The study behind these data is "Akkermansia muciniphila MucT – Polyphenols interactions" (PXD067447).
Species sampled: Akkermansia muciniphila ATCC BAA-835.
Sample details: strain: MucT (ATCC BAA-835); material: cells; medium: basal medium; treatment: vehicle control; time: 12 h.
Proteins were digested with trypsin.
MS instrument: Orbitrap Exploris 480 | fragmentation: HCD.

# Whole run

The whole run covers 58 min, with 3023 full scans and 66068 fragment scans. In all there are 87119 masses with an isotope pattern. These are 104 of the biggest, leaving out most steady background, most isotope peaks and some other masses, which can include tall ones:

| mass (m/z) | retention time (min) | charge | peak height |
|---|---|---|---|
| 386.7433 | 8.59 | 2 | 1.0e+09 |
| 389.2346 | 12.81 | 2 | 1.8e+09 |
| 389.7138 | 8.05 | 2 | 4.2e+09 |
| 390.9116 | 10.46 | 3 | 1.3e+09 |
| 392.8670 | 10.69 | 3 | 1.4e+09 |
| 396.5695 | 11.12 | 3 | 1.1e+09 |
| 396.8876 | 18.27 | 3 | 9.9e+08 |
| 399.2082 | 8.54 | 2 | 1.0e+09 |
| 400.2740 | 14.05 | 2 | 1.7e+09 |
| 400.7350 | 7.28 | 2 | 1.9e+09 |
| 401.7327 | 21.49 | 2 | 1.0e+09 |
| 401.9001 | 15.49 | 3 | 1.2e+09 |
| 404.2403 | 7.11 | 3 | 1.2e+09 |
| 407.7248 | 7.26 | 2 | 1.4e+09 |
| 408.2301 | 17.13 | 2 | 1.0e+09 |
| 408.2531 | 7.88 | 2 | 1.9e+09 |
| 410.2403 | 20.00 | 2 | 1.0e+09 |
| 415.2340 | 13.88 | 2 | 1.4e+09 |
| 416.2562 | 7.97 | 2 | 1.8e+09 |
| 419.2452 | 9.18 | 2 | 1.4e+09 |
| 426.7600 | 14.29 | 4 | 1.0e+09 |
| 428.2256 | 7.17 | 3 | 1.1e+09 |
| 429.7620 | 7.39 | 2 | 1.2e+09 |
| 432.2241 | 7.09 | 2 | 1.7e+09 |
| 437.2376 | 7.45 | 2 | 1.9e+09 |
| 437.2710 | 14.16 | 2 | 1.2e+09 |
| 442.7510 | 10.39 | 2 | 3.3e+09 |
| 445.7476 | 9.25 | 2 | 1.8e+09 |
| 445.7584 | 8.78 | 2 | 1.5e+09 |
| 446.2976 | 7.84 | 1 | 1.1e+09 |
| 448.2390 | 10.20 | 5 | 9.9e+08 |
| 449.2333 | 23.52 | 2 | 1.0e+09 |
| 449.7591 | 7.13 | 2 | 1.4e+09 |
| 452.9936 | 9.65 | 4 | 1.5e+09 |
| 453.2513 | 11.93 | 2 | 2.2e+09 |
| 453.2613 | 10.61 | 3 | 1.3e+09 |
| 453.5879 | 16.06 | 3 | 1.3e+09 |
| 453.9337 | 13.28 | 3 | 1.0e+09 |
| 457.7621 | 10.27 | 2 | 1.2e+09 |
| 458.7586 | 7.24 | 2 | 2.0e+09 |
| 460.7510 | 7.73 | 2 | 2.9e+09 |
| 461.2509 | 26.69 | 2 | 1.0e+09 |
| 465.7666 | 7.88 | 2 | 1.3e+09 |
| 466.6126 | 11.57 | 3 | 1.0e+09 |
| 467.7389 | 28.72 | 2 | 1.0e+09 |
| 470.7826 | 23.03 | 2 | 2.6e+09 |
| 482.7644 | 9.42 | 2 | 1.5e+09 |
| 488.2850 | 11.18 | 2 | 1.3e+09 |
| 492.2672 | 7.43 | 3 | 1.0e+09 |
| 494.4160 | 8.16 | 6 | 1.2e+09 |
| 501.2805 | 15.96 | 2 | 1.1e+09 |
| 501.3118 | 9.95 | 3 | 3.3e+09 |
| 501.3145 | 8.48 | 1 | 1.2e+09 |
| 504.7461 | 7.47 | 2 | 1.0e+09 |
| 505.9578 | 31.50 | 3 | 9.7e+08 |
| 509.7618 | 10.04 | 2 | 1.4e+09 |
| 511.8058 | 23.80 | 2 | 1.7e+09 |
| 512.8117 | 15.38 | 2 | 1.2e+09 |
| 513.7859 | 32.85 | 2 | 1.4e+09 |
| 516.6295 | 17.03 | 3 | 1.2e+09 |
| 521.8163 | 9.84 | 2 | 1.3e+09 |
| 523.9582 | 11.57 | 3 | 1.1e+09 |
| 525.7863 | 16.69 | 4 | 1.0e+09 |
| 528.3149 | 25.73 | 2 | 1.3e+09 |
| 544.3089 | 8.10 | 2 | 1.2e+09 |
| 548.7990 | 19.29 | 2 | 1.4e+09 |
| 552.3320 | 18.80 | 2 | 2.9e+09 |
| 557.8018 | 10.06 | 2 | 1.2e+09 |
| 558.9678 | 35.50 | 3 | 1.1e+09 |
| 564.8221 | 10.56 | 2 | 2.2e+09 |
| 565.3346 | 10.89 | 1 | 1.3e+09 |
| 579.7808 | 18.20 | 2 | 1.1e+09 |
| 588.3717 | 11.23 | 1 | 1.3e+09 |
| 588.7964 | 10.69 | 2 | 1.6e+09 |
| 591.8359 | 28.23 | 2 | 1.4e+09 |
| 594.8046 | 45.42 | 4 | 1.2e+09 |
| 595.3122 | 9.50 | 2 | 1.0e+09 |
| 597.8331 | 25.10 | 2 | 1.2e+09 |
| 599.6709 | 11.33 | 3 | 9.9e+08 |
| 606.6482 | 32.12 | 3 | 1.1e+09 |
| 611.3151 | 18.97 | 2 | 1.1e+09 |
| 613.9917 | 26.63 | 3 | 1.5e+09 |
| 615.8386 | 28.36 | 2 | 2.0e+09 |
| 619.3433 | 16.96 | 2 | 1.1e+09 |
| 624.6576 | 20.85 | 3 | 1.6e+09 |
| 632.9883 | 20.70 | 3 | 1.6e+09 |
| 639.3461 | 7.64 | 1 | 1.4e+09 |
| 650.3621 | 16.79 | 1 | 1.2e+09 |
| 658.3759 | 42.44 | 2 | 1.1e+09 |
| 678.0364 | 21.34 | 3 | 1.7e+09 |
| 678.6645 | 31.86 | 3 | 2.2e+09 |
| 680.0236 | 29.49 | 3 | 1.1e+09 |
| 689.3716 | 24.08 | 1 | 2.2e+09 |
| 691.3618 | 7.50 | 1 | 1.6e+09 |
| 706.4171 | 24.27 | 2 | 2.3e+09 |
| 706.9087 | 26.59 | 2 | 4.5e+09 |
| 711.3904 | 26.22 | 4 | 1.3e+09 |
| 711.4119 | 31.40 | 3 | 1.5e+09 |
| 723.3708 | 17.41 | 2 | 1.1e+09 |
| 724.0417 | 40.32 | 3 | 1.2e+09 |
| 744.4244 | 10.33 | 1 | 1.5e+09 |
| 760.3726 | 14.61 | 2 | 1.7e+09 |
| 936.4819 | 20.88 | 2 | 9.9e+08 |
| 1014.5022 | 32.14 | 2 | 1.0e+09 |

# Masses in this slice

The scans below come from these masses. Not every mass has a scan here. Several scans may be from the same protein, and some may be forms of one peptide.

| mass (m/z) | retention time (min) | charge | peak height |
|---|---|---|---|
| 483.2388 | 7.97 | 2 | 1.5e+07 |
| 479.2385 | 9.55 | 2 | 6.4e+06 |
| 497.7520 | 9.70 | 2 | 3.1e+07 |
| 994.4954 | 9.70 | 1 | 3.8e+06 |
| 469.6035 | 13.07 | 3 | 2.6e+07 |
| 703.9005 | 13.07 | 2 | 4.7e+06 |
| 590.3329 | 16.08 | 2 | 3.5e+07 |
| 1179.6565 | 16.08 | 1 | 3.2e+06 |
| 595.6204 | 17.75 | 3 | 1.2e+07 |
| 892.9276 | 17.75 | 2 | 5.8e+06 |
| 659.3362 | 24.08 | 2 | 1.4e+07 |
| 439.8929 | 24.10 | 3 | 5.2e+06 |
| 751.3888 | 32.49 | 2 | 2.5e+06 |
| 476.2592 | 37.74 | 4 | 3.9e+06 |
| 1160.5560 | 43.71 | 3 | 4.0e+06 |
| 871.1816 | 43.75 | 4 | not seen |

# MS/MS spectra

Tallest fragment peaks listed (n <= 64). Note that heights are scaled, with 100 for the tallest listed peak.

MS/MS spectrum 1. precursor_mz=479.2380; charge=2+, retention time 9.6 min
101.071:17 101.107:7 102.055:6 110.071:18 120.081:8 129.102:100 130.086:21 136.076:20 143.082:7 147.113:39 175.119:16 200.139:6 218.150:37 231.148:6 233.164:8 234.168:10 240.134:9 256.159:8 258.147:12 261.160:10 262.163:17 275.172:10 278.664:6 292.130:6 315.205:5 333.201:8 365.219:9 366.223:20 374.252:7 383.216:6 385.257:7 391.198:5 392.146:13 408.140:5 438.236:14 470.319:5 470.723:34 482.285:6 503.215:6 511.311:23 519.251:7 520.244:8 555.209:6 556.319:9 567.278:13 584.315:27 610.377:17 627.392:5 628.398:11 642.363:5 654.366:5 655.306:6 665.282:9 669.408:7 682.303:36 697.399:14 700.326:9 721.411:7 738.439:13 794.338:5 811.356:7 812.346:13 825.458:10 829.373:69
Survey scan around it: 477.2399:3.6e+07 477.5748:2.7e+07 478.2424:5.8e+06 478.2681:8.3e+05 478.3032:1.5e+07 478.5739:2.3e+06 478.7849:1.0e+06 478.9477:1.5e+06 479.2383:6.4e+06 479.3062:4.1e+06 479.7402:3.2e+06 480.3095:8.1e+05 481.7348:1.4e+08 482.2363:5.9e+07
What it could be:
1) KFDEYQK (prob. 99%)
Source protein: Redoxin domain protein (Amuc_0260, B2UMF4)
Fragment matches:
y1+ +K	147.113
y2+ +Q	275.172
y3+ +Y	438.236
y4+ +E	567.278
y5+ +D	682.303
y6+ +F	829.373
b3+ +KFD	391.198
b4+ +E	520.244
b6+ +YQ	811.356
y1-H2O+	129.102
y1-NH3+	130.086
y2-NH3+	258.147
y6-NH3+	812.346
b4-NH3+	503.215
b6-NH3+	794.338
a1+	101.107
p-NH3++	470.723
int. FDE	392.146
int. DEY	408.140
int. FDEY	555.209
imm. Q	101.071
imm. E	102.055
imm. F	120.081
imm. Y	136.076

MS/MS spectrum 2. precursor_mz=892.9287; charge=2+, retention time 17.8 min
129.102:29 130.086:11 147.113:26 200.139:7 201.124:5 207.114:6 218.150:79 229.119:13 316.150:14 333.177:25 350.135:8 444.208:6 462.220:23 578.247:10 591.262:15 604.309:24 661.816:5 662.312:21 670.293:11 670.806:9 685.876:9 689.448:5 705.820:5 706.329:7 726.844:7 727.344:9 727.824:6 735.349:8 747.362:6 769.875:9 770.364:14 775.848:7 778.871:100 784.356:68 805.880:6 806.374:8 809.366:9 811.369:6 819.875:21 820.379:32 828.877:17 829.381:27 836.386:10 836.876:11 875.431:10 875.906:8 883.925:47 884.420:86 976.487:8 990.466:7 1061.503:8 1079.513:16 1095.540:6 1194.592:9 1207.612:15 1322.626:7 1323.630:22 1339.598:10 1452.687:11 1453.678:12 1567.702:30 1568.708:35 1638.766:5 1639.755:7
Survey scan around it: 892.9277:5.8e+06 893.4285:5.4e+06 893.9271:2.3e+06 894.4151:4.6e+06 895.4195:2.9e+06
What it could be:
1) LDSFDKNRFAEEDAK (prob. 99%)
Source protein: Redoxin domain protein (Amuc_0260, B2UMF4)
Fragment matches:
y1+ +K	147.113
y2+ +A	218.150
y3+ +D	333.177
y4+ +E	462.220
y5+ +E	591.262
y7+ +FA	809.366
y9+ +NR	1079.513
y10+ +K	1207.612
y10++	604.309
y11+ +D	1322.626
y11++	661.816
y12++ +F	735.349
y13++ +S	778.871
y14++ +D	836.386
b2+ +LD	229.119
b3+ +S	316.150
b5+ +FD	578.247
b7+ +KN	820.379
b8+ +R	976.487
b10+ +FA	1194.592
b11+ +E	1323.630
b12+ +E	1452.687
b12++	726.844
b13+ +D	1567.702
b13++	784.356
b14++ +A	819.875
y1-H2O+	129.102
y1-NH3+	130.086
y2-H2O+	200.139
y4-H2O+	444.208
y9-H2O+	1061.503
y13-H2O++	769.875
y13-NH3++	770.364
b13-NH3++	775.848
b14-NH3++	811.369
a2+	201.124
p-H2O++	883.925
p-NH3++	884.420
int. DSF	350.135
b12++ isotope	727.344
b12+ isotope	1453.678
b13+ isotope	1568.708

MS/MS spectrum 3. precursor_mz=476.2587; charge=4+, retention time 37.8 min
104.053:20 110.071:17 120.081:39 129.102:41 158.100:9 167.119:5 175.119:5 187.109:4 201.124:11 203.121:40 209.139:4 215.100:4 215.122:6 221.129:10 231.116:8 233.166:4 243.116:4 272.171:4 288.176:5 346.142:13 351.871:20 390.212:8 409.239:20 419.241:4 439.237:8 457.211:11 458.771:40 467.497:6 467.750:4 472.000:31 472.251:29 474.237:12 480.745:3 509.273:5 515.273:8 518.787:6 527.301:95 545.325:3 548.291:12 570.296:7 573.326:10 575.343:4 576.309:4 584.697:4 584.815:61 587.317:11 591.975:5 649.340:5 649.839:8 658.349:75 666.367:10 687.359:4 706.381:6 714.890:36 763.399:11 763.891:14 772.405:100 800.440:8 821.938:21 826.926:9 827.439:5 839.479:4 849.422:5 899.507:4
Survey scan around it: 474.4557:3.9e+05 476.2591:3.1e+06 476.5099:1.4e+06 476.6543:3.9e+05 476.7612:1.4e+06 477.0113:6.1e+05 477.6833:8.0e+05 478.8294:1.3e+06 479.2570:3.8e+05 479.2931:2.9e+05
What it could be:
1) KMVDIFDHVLERFPR (prob. 99%)
Source protein: Redoxin domain protein (Amuc_0260, B2UMF4)
Fragment matches:
y1+ +R	175.119
y2+ +P	272.171
y3+ +F	419.241
y4+ +R	575.343
y4++	288.176
y6++ +LE	409.239
y7++ +V	458.771
y8++ +H	527.301
y8+++	351.871
y9++ +D	584.815
y9+++	390.212
y10++ +F	658.349
y10+++	439.237
y11++ +I	714.890
y12++ +D	772.405
y12+++	515.273
y13++ +V	821.938
y13+++	548.291
y14+++ +M	591.975
b4+	474.237
b5+ +I	587.317
b7+ +FD	849.422
y5-NH3+	687.359
y6-NH3+	800.440
y7-NH3+	899.507
y8-NH3++	518.787
y10-H2O++	649.340
y10-NH3++	649.839
y11-NH3++	706.381
y12-H2O++	763.399
y12-NH3++	763.891
b2-NH3+	243.116
b4-NH3+	457.211
b5-NH3+	570.296
p-NH3++++	472.000
int. MV-CO	203.121
int. MV	231.116
int. MVD	346.142
imm. M	104.053
imm. H	110.071
imm. F	120.081
p-NH3++++ isotope	472.251

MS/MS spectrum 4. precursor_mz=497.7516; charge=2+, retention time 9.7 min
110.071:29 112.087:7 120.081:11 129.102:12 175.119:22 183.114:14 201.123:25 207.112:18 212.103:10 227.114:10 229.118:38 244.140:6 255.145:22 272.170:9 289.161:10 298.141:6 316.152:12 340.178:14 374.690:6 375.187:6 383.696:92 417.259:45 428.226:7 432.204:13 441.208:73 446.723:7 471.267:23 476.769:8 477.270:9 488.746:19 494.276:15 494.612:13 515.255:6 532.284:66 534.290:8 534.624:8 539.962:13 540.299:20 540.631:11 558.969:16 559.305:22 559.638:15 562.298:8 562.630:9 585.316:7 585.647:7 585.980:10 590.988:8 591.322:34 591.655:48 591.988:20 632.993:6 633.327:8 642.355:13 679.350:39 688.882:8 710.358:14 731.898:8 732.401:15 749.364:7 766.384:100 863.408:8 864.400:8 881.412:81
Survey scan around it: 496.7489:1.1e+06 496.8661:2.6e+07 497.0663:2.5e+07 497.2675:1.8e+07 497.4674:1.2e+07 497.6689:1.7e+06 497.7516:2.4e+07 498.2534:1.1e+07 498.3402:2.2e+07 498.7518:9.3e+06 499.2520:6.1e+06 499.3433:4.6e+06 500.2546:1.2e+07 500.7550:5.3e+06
Against scan 2, this peptide measures about 790.35 Da lighter. Shared peaks include that scan's b2+ and b3+. Shifted by that mass, divided by the ion's charge: scan 2's y9+ to 289.161 (y2+ here), y10+ to 417.259 (y3+ here), y11+ to 532.284 (y4+ here), y12++ to 340.178 (y5++ here), y13++ to 383.696 (y6++ here).
What it could be:
1) LDSFDKNR (prob. 99%)
Source protein: Redoxin domain protein (Amuc_0260, B2UMF4)
Fragment matches:
y1+ +R	175.119
y2+ +N	289.161
y3+ +K	417.259
y4+ +D	532.284
y5+ +F	679.350
y5++	340.178
y6+ +S	766.384
y6++	383.696
y7+ +D	881.412
y7++	441.208
b2+ +LD	229.118
b3+ +S	316.152
y4-NH3+	515.255
y6-NH3+	749.364
y6-H2O++	374.690
y6-NH3++	375.187
y7-H2O+	863.408
y7-H2O++	432.204
b3-H2O+	298.141
a2+	201.123
p-H2O++	488.746
imm. R-NH3	112.087
imm. F	120.081

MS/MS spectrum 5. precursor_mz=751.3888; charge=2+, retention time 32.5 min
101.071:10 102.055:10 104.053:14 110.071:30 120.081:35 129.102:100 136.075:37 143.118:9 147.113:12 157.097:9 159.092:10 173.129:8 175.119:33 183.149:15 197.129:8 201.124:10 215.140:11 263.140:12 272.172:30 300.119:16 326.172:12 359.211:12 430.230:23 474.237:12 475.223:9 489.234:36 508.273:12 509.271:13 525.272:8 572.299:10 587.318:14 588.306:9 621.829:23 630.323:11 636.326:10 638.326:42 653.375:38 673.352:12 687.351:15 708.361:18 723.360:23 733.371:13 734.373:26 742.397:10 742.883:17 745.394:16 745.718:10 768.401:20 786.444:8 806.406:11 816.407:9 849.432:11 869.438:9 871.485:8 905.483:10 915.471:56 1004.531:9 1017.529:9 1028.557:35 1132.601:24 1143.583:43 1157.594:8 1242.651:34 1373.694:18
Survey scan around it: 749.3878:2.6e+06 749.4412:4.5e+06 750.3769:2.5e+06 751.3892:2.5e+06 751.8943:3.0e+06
Against scan 3, this peptide measures about 400.24 Da lighter. The peaks in common include that scan's b4+, b5+, b7+ and y1+. Moved by the same mass, divided by the ion's charge: scan 3's y13++ to 621.829 (y10++ here).
What it could be:
1) KMVDIFDHVLER (prob. 90%)
Source protein: Redoxin domain protein (Amuc_0260, B2UMF4)
Fragment matches:
y1+ +R	175.119
y5+	653.375
y6+ +D	768.401
y7+ +F	915.471
y8+ +I	1028.557
y9+ +D	1143.583
y9++	572.299
y10+ +V	1242.651
y10++	621.829
y11+ +M	1373.694
y11++	687.351
b3+ +KMV	359.211
b4+ +D	474.237
b5+ +I	587.318
b7+ +FD	849.432
p-H2O++	742.397
p-NH3++	742.883
imm. E	102.055
imm. M	104.053
imm. H	110.071
imm. F	120.081

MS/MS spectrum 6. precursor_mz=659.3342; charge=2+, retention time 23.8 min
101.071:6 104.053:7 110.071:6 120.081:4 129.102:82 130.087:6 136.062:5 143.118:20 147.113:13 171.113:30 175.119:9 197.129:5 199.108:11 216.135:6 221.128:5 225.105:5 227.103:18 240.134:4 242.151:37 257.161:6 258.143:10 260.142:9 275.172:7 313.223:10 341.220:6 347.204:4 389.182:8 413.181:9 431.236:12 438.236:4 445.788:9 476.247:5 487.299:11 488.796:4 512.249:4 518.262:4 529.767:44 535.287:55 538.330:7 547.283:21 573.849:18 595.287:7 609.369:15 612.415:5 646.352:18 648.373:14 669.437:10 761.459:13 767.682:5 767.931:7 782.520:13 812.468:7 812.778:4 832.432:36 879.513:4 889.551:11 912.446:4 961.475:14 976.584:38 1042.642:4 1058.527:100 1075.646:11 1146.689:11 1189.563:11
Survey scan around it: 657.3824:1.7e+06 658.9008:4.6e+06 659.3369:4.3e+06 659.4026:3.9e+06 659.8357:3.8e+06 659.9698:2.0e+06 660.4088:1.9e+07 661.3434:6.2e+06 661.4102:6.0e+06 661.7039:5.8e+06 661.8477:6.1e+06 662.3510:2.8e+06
What it could be:
1) KMPEWVAETAR (prob. 99%)
Source protein: Redoxin domain protein (Amuc_0260, B2UMF4)
Fragment matches:
y1+ +R	175.119
y3+ +TA	347.204
y4+ +E	476.247
y5+ +A	547.283
y6+ +V	646.352
y7+ +W	832.432
y8+ +E	961.475
y9+ +P	1058.527
y9++	529.767
y10+ +M	1189.563
y10++	595.287
b2+ +KM	260.142
int. PEW	413.181
int. PEWV	512.249
imm. M	104.053
Further peaks fit a co-eluting peptide: VAAVSKLLPYQK, charge 2, m/z 658.90; its peaks: y1+ 147.113, b2+ 171.113, b3+ 242.151, y2+ 275.172, b4+ 341.220, y3+ 438.236, y4+ 535.287, y5+ 648.373, y6+ 761.459, y7+ 889.551, y8+ 976.584, y9+ 1075.646, y10+ 1146.689

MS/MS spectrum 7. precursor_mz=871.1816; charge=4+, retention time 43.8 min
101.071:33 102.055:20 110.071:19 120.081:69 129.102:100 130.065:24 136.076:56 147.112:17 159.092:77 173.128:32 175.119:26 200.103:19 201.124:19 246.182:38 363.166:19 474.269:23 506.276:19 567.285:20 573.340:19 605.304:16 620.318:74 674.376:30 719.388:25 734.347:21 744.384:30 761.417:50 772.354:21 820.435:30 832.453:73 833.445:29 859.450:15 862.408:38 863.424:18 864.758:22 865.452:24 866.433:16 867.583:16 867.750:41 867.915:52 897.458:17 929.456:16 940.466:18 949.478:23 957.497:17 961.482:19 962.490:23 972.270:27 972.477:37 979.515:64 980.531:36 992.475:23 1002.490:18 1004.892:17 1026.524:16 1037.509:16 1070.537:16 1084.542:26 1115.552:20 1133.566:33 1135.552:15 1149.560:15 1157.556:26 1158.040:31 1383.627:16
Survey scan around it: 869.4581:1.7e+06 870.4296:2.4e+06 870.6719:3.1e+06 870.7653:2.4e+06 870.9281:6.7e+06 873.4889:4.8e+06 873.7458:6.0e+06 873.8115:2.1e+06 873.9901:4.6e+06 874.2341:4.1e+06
What it could be:
1) KFDEYQKLIEENAGQFSDNGWFASTVAEVR selected as M+3 (prob. 55%)
2) KFDEYQKLIEENAGQFSDN(deam)GWFASTVAEVR selected as M+2 (prob. 25%)
3) KFDEYQKLIEEN(deam)AGQFSDNGWFASTVAEVR selected as M+2 (prob. 10%)
4) another sequence or form (prob. 10%)
Source protein: Redoxin domain protein (Amuc_0260, B2UMF4)
Fragment matches under the best match:
y1+ +R	175.119
y4+ +AEV	474.269
y5+ +V	573.340
y6+ +T	674.376
y7+ +S	761.417
y8+ +A	832.453
y9+ +F	979.515
b20++	1157.556
b26+++	1002.490
y7-NH3+	744.384
y9-NH3+	962.490
int. QFS	363.166
imm. Q	101.071
imm. E	102.055
imm. F	120.081
imm. Y	136.076
imm. W	159.092

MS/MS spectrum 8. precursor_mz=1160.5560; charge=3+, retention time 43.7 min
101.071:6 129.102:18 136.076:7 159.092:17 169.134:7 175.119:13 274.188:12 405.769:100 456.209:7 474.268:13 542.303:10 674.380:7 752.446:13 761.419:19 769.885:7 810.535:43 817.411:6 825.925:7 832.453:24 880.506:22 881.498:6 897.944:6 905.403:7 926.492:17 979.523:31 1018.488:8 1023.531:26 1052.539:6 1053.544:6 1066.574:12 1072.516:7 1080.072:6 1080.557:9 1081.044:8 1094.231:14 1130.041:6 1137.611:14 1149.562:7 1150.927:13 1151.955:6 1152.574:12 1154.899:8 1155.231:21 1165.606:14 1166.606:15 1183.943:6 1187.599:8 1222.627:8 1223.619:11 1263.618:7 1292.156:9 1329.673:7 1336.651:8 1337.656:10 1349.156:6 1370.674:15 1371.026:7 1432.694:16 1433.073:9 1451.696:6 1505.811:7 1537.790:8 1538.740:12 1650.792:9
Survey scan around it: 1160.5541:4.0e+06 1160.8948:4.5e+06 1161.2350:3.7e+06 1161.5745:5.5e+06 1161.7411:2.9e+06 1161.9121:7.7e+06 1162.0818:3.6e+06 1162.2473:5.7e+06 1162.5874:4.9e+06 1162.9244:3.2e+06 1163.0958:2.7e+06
What it could be:
1) KFDEYQ(deam)KLIEENAGQFSDNGWFASTVAEVR (prob. 45%)
2) KFDEYQKLIEEN(deam)AGQFSDNGWFASTVAEVR (prob. 30%)
3) KFDEYQKLIEENAGQ(deam)FSDNGWFASTVAEVR (prob. 5%)
4) another sequence or form (prob. 20%)
Source protein: Redoxin domain protein (Amuc_0260, B2UMF4), if the peptide is right
Fragment matches under the best match:
y1+ +R	175.119
y2+ +V	274.188
y4+ +AE	474.268
y6+ +TV	674.380
y7+ +S	761.419
y8+ +A	832.453
y9+ +F	979.523
y10+ +W	1165.606
y11+ +G	1222.627
y12+ +N	1336.651
y13+ +D	1451.696
b8+	1053.544
b9+ +I	1166.606
b12+ +EEN	1538.740
b12++	769.885
b15++ +AGQ	897.944
imm. Q	101.071
imm. Y	136.076
imm. W	159.092
y12+ isotope	1337.656

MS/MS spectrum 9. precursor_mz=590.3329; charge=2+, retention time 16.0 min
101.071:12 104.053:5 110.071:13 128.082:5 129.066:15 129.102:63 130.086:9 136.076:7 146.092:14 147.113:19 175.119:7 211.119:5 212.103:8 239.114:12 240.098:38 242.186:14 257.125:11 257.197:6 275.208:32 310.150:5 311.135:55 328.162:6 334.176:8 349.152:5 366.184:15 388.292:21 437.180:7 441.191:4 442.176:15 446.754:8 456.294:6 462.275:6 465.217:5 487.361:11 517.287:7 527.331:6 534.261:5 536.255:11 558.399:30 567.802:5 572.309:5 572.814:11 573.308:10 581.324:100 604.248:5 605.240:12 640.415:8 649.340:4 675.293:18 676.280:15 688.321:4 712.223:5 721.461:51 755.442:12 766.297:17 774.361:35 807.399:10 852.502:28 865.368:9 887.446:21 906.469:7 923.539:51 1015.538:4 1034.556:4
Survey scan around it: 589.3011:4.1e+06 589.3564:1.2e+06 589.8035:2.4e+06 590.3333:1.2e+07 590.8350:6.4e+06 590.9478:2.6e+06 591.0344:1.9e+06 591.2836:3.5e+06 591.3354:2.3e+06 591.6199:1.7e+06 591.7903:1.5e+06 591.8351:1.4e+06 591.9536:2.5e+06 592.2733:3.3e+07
What it could be:
1) QQAMYAVIKK (prob. 99%)
Source protein: Redoxin domain protein (Amuc_0260, B2UMF4)
Fragment matches:
y1+ +K	147.113
y2+ +K	275.208
y3+ +I	388.292
y4+ +V	487.361
y5+ +A	558.399
y6+ +Y	721.461
y7+ +M	852.502
y8+ +A	923.539
y8++	462.275
b2+ +QQ	257.125
b3+ +A	328.162
y1-H2O+	129.102
y1-NH3+	130.086
y2-H2O+	257.197
b2-H2O+	239.114
b2-NH3+	240.098
b3-H2O+	310.150
b3-NH3+	311.135
b4-H2O+	441.191
b4-NH3+	442.176
b5-NH3+	605.240
b6-H2O+	675.293
b6-NH3+	676.280
b7-H2O+	774.361
b8-H2O+	887.446
b9-H2O+	1015.538
a1+	101.071
p-H2O++	581.324
int. IK	242.186
int. YAV	334.176
int. MYAV	465.217
imm. M	104.053
imm. Y	136.076

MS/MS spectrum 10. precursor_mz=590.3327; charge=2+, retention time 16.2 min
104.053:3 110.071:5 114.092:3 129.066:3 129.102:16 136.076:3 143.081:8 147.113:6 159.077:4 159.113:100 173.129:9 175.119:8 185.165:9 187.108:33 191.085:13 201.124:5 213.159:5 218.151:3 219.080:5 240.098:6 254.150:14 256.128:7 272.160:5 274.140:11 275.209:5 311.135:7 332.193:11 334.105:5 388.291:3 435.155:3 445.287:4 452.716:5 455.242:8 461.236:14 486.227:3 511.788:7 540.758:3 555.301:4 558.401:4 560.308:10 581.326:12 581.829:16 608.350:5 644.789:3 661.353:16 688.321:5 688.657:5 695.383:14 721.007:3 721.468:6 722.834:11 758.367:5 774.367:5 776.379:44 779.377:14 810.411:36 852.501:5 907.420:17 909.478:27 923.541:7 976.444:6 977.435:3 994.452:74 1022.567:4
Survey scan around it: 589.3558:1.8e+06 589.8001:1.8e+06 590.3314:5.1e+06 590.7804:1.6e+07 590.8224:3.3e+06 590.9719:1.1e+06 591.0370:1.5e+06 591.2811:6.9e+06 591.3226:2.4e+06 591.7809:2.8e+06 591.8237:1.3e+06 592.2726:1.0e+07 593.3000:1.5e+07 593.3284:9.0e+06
The same precursor as scan 9 and at about the same time. The peaks in common include scan 9's y1+, y2+, y3+, y5+, y6+, y7+ and y8+.
What it could be:
1) QQAMYAVIKK (prob. 90%)
Source protein: Redoxin domain protein (Amuc_0260, B2UMF4)
Fragment matches:
y1+ +K	147.113
y2+ +K	275.209
y3+ +I	388.291
y5+ +AV	558.401
y6+ +Y	721.468
y7+ +M	852.501
y8+ +A	923.541
y1-H2O+	129.102
b2-NH3+	240.098
b3-NH3+	311.135
b7-H2O+	774.367
p-H2O++	581.326
p-NH3++	581.829
imm. M	104.053
imm. Y	136.076

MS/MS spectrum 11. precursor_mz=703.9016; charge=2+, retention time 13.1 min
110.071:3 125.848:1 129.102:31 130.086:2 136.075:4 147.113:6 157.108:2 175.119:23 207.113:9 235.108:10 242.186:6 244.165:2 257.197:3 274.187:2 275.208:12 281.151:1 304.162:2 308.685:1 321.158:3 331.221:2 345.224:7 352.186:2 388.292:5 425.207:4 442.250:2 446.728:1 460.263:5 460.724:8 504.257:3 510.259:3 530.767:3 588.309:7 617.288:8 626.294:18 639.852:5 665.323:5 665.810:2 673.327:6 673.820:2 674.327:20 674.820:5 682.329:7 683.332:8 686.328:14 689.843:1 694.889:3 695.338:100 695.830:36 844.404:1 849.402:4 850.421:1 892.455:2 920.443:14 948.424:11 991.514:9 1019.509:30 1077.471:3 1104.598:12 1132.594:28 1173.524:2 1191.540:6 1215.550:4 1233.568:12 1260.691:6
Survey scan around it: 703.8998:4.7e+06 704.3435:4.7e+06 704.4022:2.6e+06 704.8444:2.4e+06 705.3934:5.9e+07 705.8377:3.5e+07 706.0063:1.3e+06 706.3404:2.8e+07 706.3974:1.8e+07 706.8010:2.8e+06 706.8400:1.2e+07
Relative to scan 9, this peptide measures about 227.14 Da heavier. Recurring here: that scan's y1+, y2+ and y3+.
What it could be:
1) ARQQAMYAVIKK (prob. 99%)
Source protein: Redoxin domain protein (Amuc_0260, B2UMF4)
Fragment matches:
y1+ +K	147.113
y2+ +K	275.208
y3+ +I	388.292
b7+	849.402
b7++	425.207
b8+ +A	920.443
b8++	460.724
b9+ +V	1019.509
b9++	510.259
b10+ +I	1132.594
b11+ +K	1260.691
y1-H2O+	129.102
y1-NH3+	130.086
y2-H2O+	257.197
a9+	991.514
a10+	1104.598
p-H2O++	694.889
imm. Y	136.075
Further peaks fit a co-eluting peptide: RAFETPMDERR, charge 2, m/z 704.34; its peaks: y1+ 175.119, y2+ 331.221, y3+ 460.263, b4+ 504.257, b8+ 948.424, b9+ 1077.471, b10+ 1233.568

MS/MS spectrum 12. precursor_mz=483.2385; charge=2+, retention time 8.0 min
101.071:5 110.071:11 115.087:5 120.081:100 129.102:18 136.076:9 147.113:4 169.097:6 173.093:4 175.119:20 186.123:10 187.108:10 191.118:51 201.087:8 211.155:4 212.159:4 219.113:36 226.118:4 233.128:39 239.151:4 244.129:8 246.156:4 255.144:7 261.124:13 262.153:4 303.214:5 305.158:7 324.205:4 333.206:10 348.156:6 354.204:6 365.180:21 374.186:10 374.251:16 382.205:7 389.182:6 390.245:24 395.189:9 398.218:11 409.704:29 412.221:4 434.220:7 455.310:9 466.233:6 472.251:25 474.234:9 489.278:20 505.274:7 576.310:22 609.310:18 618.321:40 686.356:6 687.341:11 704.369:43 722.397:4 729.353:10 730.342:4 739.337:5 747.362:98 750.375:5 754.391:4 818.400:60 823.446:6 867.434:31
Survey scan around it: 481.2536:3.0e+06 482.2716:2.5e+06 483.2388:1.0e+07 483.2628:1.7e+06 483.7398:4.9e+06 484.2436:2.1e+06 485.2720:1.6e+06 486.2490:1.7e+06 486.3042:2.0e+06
What it could be:
1) FAEEDAKR (prob. 99%)
Source protein: Redoxin domain protein (Amuc_0260, B2UMF4)
Fragment matches:
y1+ +R	175.119
y2+ +K	303.214
y3+ +A	374.251
y4+ +D	489.278
y5+ +E	618.321
y6+ +E	747.362
y6++	374.186
y7+ +A	818.400
y7++	409.704
b2+ +FA	219.113
b3+ +E	348.156
y4-NH3+	472.251
y6-H2O+	729.353
y6-NH3+	730.342
y6-H2O++	365.180
a2+	191.118
p-H2O++	474.234
int. AE-CO	173.093
int. AE	201.087
imm. F	120.081

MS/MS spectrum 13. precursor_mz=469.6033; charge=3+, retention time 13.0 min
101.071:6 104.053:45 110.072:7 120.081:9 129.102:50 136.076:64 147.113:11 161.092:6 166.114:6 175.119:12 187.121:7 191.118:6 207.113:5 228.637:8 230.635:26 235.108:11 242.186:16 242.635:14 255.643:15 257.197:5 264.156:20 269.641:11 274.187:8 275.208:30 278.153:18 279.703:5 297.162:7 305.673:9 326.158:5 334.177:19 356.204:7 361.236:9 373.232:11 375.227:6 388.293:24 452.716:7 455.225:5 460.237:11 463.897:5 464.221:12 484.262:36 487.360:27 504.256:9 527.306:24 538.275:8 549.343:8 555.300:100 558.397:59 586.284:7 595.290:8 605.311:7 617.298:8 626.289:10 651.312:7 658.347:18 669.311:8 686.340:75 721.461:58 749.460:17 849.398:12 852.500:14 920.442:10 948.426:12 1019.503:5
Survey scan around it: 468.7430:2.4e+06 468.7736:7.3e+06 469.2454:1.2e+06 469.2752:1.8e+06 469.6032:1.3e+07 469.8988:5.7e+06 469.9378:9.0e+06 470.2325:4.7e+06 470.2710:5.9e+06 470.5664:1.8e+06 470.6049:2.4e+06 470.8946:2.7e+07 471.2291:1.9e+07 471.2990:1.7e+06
Same neutral mass as scan 11, at another charge and at about the same time. The peaks in common include that scan's b7+, b8+, b9+, y1+, y2+ and y3+.
What it could be:
1) ARQQAMYAVIKK (prob. 99%)
Source protein: Redoxin domain protein (Amuc_0260, B2UMF4)
Fragment matches:
y1+ +K	147.113
y2+ +K	275.208
y3+ +I	388.293
y4+ +V	487.360
y5+ +A	558.397
y5++	279.703
y6+ +Y	721.461
y6++	361.236
y7+ +M	852.500
b3+ +ARQ	356.204
b4+ +Q	484.262
b4++	242.635
b5+ +A	555.300
b5++	278.153
b6+ +M	686.340
b7+ +Y	849.398
b8+ +A	920.442
b9+ +V	1019.503
y1-H2O+	129.102
y2-H2O+	257.197
b5-NH3+	538.275
b5-NH3++	269.641
b6-NH3+	669.311
a5+	527.306
a6+	658.347
int. YA-CO	207.113
int. YA	235.108
int. IK	242.186
int. YAV	334.177
imm. Q	101.071
imm. M	104.053
imm. Y	136.076

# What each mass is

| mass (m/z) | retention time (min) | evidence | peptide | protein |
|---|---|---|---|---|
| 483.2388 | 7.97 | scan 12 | FAEEDAKR | Redoxin domain protein (B2UMF4) |
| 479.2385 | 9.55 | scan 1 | KFDEYQK | Redoxin domain protein (B2UMF4) |
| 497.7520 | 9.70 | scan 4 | LDSFDKNR | Redoxin domain protein (B2UMF4) |
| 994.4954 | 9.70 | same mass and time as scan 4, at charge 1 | LDSFDKNR | Redoxin domain protein (B2UMF4) |
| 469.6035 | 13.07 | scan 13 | ARQQAMYAVIKK | Redoxin domain protein (B2UMF4) |
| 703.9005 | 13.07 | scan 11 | ARQQAMYAVIKK | Redoxin domain protein (B2UMF4) |
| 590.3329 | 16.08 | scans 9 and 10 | QQAMYAVIKK | Redoxin domain protein (B2UMF4) |
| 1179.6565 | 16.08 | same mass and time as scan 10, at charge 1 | QQAMYAVIKK | Redoxin domain protein (B2UMF4) |
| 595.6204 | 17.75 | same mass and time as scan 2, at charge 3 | LDSFDKNRFAEEDAK | Redoxin domain protein (B2UMF4) |
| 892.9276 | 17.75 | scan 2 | LDSFDKNRFAEEDAK | Redoxin domain protein (B2UMF4) |
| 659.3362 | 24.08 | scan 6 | KMPEWVAETAR | Redoxin domain protein (B2UMF4) |
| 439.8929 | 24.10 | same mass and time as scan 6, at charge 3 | KMPEWVAETAR | Redoxin domain protein (B2UMF4) |
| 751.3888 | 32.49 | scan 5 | KMVDIFDHVLER | Redoxin domain protein (B2UMF4) |
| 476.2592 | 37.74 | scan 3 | KMVDIFDHVLERFPR | Redoxin domain protein (B2UMF4) |
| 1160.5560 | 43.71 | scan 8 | KFDEYQ(deam)KLIEENAGQFSDNGWFASTVAEVR (only a guess) | Redoxin domain protein (B2UMF4), if the peptide is right |
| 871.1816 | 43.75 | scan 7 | KFDEYQKLIEENAGQFSDNGWFASTVAEVR selected as M+3 (uncertain) | Redoxin domain protein (B2UMF4) |

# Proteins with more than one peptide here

- Scans 1, 2, 3, 4, 5, 6, 7, 9, 10, 11, 12 and 13: 10 peptides of Redoxin domain protein (Amuc_0260, B2UMF4). These scans cover residues 533-559, 561-572, 581-610 and 622-636 of its 730 residues. Scan 8 may belong here too.